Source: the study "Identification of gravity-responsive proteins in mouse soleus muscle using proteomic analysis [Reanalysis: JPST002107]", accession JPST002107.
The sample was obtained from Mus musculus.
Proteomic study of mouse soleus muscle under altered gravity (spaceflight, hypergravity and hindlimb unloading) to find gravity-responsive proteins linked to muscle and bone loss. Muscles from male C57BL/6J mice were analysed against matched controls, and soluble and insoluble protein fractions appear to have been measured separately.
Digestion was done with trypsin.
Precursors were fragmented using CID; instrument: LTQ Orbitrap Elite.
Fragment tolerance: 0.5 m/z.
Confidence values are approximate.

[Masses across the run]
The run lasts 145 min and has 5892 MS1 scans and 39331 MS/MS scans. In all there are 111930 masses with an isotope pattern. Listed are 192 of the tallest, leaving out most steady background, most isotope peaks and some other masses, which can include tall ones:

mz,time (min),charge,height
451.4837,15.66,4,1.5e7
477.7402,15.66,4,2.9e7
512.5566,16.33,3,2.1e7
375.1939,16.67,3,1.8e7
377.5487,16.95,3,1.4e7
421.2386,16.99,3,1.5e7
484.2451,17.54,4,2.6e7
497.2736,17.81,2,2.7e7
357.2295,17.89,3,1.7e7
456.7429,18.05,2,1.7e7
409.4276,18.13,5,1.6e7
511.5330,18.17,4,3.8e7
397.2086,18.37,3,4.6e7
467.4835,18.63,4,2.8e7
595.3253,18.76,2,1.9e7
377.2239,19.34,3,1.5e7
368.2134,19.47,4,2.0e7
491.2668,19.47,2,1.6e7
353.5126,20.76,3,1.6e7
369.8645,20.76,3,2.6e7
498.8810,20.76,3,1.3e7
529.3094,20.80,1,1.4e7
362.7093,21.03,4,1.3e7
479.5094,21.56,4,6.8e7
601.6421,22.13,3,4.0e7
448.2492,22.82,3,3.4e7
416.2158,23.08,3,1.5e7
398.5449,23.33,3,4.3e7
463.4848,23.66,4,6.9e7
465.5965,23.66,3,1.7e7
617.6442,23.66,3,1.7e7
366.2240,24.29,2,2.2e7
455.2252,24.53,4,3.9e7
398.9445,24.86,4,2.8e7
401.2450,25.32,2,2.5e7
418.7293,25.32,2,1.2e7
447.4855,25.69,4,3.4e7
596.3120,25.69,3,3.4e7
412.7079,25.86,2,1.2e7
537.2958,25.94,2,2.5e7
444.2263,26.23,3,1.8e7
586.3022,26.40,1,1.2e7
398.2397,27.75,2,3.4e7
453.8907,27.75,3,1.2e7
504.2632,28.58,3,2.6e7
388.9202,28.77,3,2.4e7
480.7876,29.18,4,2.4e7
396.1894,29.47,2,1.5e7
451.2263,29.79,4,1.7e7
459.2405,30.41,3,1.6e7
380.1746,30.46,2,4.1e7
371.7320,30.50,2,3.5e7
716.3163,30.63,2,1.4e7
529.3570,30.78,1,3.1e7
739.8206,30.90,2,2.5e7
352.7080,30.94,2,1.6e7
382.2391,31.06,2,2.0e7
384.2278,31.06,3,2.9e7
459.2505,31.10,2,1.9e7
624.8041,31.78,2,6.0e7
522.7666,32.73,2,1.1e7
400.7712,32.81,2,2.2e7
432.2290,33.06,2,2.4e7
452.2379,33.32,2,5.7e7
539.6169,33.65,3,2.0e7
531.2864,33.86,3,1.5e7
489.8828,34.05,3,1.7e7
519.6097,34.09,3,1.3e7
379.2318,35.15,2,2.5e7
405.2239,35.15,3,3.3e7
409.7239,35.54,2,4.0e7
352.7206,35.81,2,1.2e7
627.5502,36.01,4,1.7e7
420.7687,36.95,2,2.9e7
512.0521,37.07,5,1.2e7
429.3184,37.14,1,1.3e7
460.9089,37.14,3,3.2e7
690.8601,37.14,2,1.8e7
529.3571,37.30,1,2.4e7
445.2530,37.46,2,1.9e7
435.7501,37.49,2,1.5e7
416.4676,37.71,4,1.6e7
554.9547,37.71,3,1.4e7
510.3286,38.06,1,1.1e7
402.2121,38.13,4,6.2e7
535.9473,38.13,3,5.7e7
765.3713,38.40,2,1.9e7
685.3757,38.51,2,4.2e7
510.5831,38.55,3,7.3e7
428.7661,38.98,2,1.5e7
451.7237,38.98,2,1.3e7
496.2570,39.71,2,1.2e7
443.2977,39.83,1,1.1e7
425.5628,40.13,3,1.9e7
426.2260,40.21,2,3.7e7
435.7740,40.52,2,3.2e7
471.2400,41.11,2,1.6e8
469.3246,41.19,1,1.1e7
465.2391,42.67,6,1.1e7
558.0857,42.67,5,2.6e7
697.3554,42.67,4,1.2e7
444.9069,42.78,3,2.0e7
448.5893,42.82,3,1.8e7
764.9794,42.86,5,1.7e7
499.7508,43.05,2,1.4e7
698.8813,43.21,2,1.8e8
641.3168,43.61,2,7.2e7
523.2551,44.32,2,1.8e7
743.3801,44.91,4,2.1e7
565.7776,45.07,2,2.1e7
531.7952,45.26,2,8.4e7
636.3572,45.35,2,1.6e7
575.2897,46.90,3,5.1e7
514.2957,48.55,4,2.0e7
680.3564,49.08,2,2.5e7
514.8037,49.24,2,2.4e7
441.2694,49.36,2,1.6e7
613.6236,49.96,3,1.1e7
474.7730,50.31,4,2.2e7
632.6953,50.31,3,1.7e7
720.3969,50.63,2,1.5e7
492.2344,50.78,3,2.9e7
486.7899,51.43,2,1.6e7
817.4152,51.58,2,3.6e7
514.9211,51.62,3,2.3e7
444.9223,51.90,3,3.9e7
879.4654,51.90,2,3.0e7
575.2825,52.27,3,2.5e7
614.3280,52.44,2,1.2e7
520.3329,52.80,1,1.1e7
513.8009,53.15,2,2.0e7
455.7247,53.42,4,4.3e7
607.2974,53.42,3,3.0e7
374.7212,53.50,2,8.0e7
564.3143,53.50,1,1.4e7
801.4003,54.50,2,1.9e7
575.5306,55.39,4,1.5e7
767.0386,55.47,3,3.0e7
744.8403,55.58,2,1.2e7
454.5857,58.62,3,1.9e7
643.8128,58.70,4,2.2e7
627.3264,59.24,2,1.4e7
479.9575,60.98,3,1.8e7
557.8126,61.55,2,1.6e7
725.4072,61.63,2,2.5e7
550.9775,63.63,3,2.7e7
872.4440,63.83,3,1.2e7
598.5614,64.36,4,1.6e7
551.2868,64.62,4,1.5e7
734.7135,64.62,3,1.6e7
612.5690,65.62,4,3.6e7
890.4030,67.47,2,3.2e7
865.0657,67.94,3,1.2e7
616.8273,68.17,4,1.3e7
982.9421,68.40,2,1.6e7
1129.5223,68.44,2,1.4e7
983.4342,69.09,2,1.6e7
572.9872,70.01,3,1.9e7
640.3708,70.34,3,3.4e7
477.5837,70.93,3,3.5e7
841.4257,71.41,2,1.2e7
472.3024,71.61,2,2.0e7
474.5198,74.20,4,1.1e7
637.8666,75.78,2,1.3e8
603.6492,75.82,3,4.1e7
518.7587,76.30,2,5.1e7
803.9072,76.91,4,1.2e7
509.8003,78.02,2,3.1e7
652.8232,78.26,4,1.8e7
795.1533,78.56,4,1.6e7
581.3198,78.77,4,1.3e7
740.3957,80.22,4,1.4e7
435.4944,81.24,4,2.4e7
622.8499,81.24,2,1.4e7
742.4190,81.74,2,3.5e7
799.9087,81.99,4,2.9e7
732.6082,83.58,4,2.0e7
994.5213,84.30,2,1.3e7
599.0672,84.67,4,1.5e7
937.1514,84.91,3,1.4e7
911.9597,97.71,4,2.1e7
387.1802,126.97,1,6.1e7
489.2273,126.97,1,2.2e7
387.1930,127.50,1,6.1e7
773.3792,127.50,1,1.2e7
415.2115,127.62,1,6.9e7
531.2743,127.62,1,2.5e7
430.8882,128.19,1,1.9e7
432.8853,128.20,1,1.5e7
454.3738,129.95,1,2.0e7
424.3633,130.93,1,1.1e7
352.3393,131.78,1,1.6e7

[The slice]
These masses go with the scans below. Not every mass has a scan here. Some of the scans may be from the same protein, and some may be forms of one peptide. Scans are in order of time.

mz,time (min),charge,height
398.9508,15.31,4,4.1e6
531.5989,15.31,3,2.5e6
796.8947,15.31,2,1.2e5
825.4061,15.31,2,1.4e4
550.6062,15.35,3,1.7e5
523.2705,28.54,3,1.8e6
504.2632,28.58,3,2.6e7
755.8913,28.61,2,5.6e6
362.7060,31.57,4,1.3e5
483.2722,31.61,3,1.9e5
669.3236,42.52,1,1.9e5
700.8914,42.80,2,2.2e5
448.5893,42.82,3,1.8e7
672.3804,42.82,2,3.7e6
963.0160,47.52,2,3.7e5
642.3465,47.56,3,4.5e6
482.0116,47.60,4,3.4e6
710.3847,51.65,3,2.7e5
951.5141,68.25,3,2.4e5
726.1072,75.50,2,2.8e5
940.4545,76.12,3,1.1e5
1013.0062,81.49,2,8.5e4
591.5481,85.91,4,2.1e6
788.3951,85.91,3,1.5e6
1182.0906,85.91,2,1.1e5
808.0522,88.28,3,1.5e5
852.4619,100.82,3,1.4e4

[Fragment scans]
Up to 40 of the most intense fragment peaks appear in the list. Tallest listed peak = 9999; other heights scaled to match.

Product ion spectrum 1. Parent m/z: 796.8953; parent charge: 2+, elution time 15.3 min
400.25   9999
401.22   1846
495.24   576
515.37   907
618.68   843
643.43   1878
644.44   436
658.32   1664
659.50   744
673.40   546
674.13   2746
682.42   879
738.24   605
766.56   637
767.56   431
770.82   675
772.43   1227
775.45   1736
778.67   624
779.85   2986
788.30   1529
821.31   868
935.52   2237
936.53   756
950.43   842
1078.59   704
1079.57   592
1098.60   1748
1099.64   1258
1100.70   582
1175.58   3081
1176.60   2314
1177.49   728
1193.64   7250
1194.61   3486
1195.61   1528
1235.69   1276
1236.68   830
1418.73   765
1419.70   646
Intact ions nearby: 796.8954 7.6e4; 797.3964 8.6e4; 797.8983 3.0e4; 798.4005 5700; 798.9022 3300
Peptide candidates:
1. TQQHYYEKDPKR, almost certain
Annotated peaks:
- 400.25: y3
- 401.22: y3 13C
- 495.24: b4
- 515.37: y4
- 618.68: y9 2+
- 643.43: y5
- 644.44: y5 13C
- 658.32: b5
- 659.50: b5 13C
- 673.40: y10-H2O 2+
- 682.42: y10 2+
- 772.43: y6
- 821.31: b6
- 935.52: y7
- 936.53: y7 13C
- 950.43: b7
- 1078.59: b8
- 1079.57: b8 13C
- 1098.60: y8
- 1099.64: y8 13C
- 1175.58: b9-H2O
- 1176.60: b9-H2O 13C
- 1193.64: b9
- 1194.61: b9 13C
- 1235.69: y9
- 1236.68: y9 13C
- 1418.73: b11
- 1419.70: b11 13C

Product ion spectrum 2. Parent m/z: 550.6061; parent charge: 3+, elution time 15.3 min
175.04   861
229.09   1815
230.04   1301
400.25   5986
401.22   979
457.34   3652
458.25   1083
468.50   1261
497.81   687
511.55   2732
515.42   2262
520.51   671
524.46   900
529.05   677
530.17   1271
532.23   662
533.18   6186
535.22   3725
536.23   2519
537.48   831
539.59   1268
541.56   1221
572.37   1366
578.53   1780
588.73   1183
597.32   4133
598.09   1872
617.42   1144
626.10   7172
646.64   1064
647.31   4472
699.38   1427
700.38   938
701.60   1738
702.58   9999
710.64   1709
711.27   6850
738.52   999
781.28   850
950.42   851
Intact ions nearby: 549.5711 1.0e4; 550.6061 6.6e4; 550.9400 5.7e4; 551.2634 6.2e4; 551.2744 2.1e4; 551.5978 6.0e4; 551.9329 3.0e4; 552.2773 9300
Compared with scan 1, the neutral mass is about 57.02 Da heavier. The peaks in common include that scan's b7. Moved by the same mass, divided by the ion's charge: that scan's y3 to 457.34, y4 to 572.37, y9 2+ to 647.31, y10 2+ to 711.27.
Peptide candidates:
1. TQQHYYEKDPK(cam)R, more likely than not
Annotated peaks:
- 175.04: y1
- 229.09: y3 2+
- 457.34: y3
- 458.25: y3 13C
- 539.59: b8 2+
- 572.37: y4
- 578.53: y8 2+
- 597.32: b9 2+
- 647.31: y9 2+
- 711.27: y10 2+
- 738.52: b11 2+
- 950.42: b7

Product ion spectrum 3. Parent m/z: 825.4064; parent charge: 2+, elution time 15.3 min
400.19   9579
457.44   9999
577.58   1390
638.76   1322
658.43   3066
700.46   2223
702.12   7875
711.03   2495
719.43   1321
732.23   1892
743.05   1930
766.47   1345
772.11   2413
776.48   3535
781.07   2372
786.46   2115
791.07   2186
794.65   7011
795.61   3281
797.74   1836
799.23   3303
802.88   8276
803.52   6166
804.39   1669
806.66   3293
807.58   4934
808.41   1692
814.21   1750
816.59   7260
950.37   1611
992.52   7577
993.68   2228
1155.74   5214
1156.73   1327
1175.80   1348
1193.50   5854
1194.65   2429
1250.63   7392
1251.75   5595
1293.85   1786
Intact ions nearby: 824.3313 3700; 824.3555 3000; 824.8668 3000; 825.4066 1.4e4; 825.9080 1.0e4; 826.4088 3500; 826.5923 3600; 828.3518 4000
Peptide candidates:
1. TQQHYYEKDPK(cam)R, less likely
2. TQQHYYEK(cam)DPKR, less likely
The peaks do not settle the modification site.
Annotated peaks for the leading candidate:
- 457.44: y3
- 658.43: b5
- 700.46: y5
- 711.03: y10 2+
- 803.52: b6-H2O
- 816.59: precursor-H2O 2+
- 950.37: b7
- 992.52: y7
- 993.68: y7 13C
- 1155.74: y8
- 1156.73: y8 13C
- 1193.50: b9
- 1194.65: b9 13C

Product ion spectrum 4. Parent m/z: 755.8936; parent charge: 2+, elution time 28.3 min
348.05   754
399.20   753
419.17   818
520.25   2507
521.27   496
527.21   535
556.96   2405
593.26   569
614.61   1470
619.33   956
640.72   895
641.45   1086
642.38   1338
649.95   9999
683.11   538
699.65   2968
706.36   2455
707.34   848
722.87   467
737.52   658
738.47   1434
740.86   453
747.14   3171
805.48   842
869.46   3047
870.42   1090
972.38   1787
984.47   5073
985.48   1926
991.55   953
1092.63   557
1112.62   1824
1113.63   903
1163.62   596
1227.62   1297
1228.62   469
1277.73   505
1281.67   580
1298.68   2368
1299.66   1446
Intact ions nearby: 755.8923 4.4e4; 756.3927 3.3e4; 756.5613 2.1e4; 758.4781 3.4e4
Peptide candidates:
1. IVADKDYSVTANSK, almost certain
Annotated peaks:
- 399.20: b4
- 419.17: y4
- 520.25: y5
- 521.27: y5 13C
- 527.21: b5
- 556.96: y10 2+
- 614.61: y11 2+
- 619.33: y6
- 642.38: b6
- 649.95: y12 2+
- 683.11: b13 2+
- 699.65: y13 2+
- 706.36: y7
- 707.34: y7 13C
- 747.14: precursor-H2O 2+
- 805.48: b7
- 869.46: y8
- 870.42: y8 13C
- 984.47: y9
- 985.48: y9 13C
- 991.55: b9
- 1092.63: b10
- 1112.62: y10
- 1113.63: y10 13C
- 1163.62: b11
- 1227.62: y11
- 1228.62: y11 13C
- 1277.73: b12
- 1281.67: y12-NH3
- 1298.68: y12
- 1299.66: y12 13C

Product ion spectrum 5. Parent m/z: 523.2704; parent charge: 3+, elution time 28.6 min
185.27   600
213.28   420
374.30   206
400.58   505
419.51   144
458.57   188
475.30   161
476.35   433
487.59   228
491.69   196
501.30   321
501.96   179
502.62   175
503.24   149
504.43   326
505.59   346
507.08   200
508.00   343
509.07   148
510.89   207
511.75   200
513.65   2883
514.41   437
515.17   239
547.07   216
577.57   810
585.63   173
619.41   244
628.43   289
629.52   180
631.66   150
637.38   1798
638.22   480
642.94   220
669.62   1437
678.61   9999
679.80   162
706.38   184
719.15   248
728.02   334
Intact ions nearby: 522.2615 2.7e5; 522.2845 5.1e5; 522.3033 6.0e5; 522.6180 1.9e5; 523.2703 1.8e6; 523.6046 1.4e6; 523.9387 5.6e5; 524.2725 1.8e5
Peptide candidates:
1. IVADK(cam)DYSVTANSK, about even
2. IVADKD(cam)YSVTANSK, less likely
3. IVAD(cam)KDYSVTANSK, less likely
The peaks do not settle the modification site.
Annotated peaks for the leading candidate:
- 185.27: a2
- 213.28: b2
- 619.41: y6
- 642.94: y11 2+
- 669.62: y12-H2O 2+
- 678.61: y12 2+
- 706.38: y7
- 728.02: y13 2+

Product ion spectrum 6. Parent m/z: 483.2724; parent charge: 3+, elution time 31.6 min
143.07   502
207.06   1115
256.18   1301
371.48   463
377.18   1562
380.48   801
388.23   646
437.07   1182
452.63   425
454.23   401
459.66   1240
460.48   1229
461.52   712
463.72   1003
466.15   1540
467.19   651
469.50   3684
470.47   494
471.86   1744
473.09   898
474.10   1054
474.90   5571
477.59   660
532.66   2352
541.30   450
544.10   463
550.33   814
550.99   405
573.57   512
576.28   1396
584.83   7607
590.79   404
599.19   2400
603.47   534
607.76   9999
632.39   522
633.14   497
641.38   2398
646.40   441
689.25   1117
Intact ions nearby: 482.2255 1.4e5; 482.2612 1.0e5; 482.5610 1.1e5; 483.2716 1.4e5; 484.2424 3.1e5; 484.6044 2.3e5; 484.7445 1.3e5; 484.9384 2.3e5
Peptide candidates:
1. AYNNLIKDKVNR, almost certain
Annotated peaks:
- 207.06: a2
- 380.48: y6 2+
- 388.23: y3
- 437.07: y7 2+
- 459.66: y11 3+
- 550.33: y9 2+
- 576.28: b5
- 607.76: y10 2+
- 689.25: b6 or y11 2+

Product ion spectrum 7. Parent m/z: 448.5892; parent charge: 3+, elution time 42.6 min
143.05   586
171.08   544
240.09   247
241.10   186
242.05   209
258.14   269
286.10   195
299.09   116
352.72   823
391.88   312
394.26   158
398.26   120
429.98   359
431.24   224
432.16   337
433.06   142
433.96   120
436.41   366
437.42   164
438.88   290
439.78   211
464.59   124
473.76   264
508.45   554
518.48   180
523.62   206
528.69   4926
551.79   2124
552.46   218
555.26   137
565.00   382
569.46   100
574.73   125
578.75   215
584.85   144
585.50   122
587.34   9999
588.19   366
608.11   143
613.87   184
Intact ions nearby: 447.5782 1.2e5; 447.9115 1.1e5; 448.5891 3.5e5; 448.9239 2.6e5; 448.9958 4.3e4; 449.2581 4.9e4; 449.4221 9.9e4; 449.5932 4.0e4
Peptide candidates:
1. GLAGVENVSELKK, highly likely
Annotated peaks:
- 143.05: a2
- 171.08: b2
- 242.05: b3
- 258.14: y2-NH3
- 473.76: y8 2+
- 551.79: y10 2+
- 587.34: y11 2+

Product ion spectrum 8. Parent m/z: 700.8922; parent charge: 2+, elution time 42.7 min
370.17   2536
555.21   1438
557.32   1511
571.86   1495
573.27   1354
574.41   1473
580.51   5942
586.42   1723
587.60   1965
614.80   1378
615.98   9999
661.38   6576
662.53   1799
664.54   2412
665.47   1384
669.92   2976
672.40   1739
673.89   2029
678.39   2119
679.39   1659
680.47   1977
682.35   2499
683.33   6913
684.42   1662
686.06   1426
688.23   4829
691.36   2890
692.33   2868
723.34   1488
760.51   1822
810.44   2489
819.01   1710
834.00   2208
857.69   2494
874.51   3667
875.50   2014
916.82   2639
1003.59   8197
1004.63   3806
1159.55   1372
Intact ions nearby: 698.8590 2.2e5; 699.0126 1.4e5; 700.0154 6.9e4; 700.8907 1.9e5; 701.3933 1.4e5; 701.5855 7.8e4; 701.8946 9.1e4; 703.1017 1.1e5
Peptide candidates:
1. GLAGVENVSELK(cam)K, about even
2. GLAGVENVSE(cam)LKK, less likely
The peaks do not settle the modification site.
Annotated peaks for the leading candidate:
- 370.17: a5
- 557.32: y4-NH3
- 574.41: y4
- 580.51: y10 2+
- 615.98: y11 2+
- 661.38: y5
- 662.53: y5 13C
- 672.40: y12 2+
- 723.34: b8-NH3
- 760.51: y6
- 810.44: b9-NH3
- 874.51: y7
- 875.50: y7 13C
- 1003.59: y8
- 1004.63: y8 13C
- 1159.55: y10

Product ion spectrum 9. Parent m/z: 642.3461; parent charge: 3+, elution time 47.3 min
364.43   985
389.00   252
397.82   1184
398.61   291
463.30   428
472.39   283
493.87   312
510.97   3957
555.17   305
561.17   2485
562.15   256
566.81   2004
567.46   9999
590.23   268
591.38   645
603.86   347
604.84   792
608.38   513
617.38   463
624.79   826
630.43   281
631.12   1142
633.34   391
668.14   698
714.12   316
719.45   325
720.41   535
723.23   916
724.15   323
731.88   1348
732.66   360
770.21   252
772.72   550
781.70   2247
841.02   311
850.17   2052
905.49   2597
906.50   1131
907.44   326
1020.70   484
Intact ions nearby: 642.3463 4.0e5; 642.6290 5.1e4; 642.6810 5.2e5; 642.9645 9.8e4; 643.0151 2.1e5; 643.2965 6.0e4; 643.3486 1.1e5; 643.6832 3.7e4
Peptide candidates:
1. LIHVQKWN(deam)GQETTLTR, highly likely
Annotated peaks:
- 463.30: b4
- 472.39: y4-H2O
- 510.97: y9 2+ or b8 2+
- 719.45: b6
- 720.41: y6
- 731.88: y12 2+
- 781.70: y13 2+
- 850.17: y14 2+
- 905.49: y8 or b7

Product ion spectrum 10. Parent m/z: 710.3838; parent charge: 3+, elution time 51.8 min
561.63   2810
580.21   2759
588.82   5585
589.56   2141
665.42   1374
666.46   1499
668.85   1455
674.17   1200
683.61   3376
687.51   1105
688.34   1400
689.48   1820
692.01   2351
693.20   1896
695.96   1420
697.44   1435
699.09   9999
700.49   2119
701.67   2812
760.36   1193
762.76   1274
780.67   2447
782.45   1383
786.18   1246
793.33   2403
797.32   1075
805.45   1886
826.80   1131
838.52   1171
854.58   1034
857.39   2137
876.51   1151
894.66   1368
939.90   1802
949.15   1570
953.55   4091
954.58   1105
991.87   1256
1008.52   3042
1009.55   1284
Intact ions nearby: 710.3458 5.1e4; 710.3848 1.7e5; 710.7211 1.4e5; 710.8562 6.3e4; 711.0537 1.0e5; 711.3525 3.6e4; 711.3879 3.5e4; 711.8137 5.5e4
Peptide candidates:
1. (cam)-SVKVIVVGNPANTNC(cam)LTASK, less likely
2. SVK(cam)VIVVGNPANTNC(cam)LTASK, less likely
The peaks do not settle the modification site.
Annotated peaks for the leading candidate:
- 588.82: y11 2+
- 665.42: b6-H2O or y13-H2O 2+
- 668.85: b13 2+
- 683.61: b6
- 782.45: b7
- 793.33: y7
- 953.55: b9
- 954.58: b9 13C
- 1008.52: y9
- 1009.55: y9 13C

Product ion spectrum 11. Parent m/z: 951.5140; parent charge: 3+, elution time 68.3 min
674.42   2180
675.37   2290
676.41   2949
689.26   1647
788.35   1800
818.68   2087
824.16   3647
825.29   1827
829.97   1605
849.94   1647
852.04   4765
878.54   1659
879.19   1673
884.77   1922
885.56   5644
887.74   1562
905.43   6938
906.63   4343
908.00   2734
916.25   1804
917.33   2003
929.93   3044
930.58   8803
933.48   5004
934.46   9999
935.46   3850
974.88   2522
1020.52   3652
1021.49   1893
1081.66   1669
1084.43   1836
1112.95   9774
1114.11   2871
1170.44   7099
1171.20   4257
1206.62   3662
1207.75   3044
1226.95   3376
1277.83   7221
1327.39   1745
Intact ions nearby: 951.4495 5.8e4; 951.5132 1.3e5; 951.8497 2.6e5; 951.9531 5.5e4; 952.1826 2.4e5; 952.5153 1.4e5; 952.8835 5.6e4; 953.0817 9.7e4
Peptide candidates:
1. SLVTLDGGKLIHVQK(cm)WNGQETTLTR, less likely
Annotated peaks:
- 852.04: y22 3+
- 878.54: y14 2+
- 905.43: y8
- 974.88: b17 2+
- 1084.43: y18 2+
- 1112.95: y19 2+
- 1170.44: y20 2+
- 1226.95: y21 2+

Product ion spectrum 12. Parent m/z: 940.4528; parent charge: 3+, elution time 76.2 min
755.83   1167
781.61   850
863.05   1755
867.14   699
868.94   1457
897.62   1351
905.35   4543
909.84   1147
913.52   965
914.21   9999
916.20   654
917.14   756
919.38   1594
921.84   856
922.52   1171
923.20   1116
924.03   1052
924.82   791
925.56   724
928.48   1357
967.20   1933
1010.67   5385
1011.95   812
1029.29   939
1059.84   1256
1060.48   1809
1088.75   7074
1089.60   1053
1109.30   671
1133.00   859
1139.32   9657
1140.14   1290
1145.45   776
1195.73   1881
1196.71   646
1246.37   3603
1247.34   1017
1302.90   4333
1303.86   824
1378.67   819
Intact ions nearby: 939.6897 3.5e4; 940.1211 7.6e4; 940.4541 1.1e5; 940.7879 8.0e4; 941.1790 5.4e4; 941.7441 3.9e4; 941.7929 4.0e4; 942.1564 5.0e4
Peptide candidates:
1. TILTLTGVSSLEDVKSNQESDC(cam)M(ox)FK via the M+1 peak, about even
2. TILTLTGVSSLEDVKSN(deam)QESDC(cam)M(ox)FK, less likely
3. TILTLTGVSSLEDVKSNQ(deam)ESDC(cam)M(ox)FK, less likely
Annotated peaks for the leading candidate:
- 867.14: y14 2+
- 868.94: y23 3+
- 967.20: y16 2+
- 1010.67: y17 2+
- 1059.84: y18 2+
- 1060.48: y8
- 1088.75: y19 2+
- 1139.32: y20 2+
- 1195.73: y21 2+
- 1246.37: y22 2+
- 1302.90: y23 2+

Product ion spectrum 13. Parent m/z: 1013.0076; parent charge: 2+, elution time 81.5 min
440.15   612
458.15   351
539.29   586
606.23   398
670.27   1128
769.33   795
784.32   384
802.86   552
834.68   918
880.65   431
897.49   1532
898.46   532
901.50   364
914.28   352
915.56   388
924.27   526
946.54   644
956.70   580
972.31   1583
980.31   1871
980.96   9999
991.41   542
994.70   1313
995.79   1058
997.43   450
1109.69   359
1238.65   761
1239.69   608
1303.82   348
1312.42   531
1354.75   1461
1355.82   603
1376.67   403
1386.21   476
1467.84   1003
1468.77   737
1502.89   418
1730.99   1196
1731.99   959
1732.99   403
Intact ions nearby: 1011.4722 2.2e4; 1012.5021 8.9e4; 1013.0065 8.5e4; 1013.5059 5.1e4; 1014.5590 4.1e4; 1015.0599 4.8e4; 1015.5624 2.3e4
Peptide candidates:
1. (carb)-ASGVTVNDEVIKVFNDM(ox)K, more likely than not
Annotated peaks:
- 670.27: y5
- 834.68: y14 2+
- 880.65: y7-NH3
- 897.49: y7
- 997.43: b10-H2O
- 1109.69: y9
- 1467.84: y12
- 1468.77: y12 13C
- 1502.89: b14

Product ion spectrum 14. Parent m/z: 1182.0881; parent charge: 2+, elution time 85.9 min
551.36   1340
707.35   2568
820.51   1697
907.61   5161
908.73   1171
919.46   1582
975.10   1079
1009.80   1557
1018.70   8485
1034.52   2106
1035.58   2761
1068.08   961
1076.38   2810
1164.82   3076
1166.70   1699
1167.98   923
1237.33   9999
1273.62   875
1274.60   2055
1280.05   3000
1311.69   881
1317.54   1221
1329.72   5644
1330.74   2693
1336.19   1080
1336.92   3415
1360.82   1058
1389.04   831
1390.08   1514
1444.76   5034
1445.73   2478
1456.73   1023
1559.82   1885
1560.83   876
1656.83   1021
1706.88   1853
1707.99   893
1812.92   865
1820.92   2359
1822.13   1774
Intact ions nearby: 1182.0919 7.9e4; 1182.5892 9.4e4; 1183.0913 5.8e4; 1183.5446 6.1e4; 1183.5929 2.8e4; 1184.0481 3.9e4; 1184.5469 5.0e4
Peptide candidates:
1. LVDSKNFDDYMKSLGVGFATR, almost certain
Annotated peaks:
- 551.36: y5
- 707.35: y7
- 820.51: y8
- 907.61: y9
- 908.73: y9 13C
- 919.46: b8
- 975.10: y17 2+
- 1018.70: y18 2+
- 1034.52: b9
- 1035.58: y10
- 1076.38: y19 2+
- 1166.70: y11
- 1311.69: y12-H2O or b11-NH3
- 1329.72: y12
- 1330.74: y12 13C
- 1444.76: y13
- 1445.73: y13 13C
- 1456.73: b12
- 1559.82: y14
- 1560.83: y14 13C
- 1656.83: b14
- 1706.88: y15
- 1707.99: y15 13C
- 1812.92: b16
- 1820.92: y16

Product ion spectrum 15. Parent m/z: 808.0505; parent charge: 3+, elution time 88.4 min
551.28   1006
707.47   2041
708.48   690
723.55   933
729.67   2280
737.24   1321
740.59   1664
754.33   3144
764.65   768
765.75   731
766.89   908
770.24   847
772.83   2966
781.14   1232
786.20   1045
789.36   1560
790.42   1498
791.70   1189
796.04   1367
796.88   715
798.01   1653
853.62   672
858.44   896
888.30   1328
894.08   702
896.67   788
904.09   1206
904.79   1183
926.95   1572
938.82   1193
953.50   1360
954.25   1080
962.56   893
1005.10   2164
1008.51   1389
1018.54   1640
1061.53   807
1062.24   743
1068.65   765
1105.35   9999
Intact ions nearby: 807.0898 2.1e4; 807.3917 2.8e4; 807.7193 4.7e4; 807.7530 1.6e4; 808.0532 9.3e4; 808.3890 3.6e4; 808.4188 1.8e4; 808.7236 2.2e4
Peptide candidates:
1. LVSSENFDDYMK(cm)EVGVGFATR, less likely
Annotated peaks:
- 551.28: y5
- 707.47: y7
- 789.36: y8-NH3
- 858.44: b14 2+
- 954.25: y16 2+
- 1018.54: y17 2+
- 1062.24: y18 2+
- 1105.35: y19 2+

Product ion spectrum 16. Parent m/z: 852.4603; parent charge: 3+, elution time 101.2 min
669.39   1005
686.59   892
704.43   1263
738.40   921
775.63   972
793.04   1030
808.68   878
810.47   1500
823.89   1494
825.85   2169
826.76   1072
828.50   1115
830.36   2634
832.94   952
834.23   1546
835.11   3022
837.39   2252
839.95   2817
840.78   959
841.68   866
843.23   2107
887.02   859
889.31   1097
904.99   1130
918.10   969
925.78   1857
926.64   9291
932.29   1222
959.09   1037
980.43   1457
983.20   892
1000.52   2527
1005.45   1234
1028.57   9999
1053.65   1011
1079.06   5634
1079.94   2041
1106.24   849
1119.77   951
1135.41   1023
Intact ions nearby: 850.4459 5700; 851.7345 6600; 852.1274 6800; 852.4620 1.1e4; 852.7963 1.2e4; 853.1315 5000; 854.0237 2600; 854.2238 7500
Peptide candidates:
1. GVEITGFPEAQALGLQ(deam)VFHAGTALK, less likely
2. GVEITGFPEAQ(deam)ALGLQVFHAGTALK, less likely
3. GVEITGFPEAQALGLQVFHAGTALK via the M+1 peak, less likely
Annotated peaks for the leading candidate:
- 704.43: b7
- 926.64: y18 2+
- 1028.57: y20 2+
- 1079.06: y21 2+

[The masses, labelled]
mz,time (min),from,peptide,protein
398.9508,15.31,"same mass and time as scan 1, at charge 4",TQQHYYEKDPKR,Pygm
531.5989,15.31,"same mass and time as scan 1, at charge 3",TQQHYYEKDPKR,Pygm
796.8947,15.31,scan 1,TQQHYYEKDPKR,Pygm
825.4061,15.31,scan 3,TQQHYYEKDPK(cam)R (only a guess),"Pygm, if the peptide is right"
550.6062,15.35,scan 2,TQQHYYEKDPK(cam)R (uncertain),"Pygm, if the peptide is right"
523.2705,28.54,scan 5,IVADK(cam)DYSVTANSK (only a guess),"Ldhb, if the peptide is right"
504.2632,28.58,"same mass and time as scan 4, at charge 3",IVADKDYSVTANSK,Ldhb
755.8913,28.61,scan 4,IVADKDYSVTANSK,Ldhb
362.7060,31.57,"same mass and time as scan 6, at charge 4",AYNNLIKDKVNR,Crat
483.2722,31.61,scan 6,AYNNLIKDKVNR,Crat
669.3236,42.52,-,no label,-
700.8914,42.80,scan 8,GLAGVENVSELK(cam)K (only a guess),"Pygm, if the peptide is right"
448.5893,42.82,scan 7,GLAGVENVSELKK,Pygm
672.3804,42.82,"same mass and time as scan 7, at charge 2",GLAGVENVSELKK,Pygm
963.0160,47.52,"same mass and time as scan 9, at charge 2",LIHVQKWN(deam)GQETTLTR,Fabp3
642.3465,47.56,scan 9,LIHVQKWN(deam)GQETTLTR,Fabp3
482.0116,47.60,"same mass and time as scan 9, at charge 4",LIHVQKWN(deam)GQETTLTR,Fabp3
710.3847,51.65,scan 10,(cam)-SVKVIVVGNPANTNC(cam)LTASK (only a guess),"Mdh1, if the peptide is right"
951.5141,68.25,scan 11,SLVTLDGGKLIHVQK(cm)WNGQETTLTR (only a guess),"Fabp3, if the peptide is right"
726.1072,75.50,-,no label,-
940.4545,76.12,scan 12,TILTLTGVSSLEDVKSNQESDC(cam)M(ox)FK via the M+1 peak (modification uncertain),Pgp
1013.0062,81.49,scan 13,(carb)-ASGVTVNDEVIKVFNDM(ox)K (uncertain),"Cfl2, if the peptide is right"
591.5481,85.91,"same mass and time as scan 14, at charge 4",LVDSKNFDDYMKSLGVGFATR,Fabp3
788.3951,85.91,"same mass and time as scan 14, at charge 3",LVDSKNFDDYMKSLGVGFATR,Fabp3
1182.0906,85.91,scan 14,LVDSKNFDDYMKSLGVGFATR,Fabp3
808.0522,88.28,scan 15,LVSSENFDDYMK(cm)EVGVGFATR (only a guess),"Fabp4, if the peptide is right"
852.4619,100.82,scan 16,GVEITGFPEAQALGLQ(deam)VFHAGTALK (only a guess),"Gart, if the peptide is right"

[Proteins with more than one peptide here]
- Scans 1 and 7: 2 peptides of Glycogen phosphorylase, muscle form (Pygm, Q9WUB3). These scans cover residues 18-30 and 71-82 of its 842 residues. Scans 2, 3 and 8 may belong here too.
- Scans 9 and 14: 2 peptides of Fatty acid-binding protein, heart (Fabp3, P11404). These scans cover residues 11-31 and 92-107 of its 133 residues. Scan 11 may belong here too.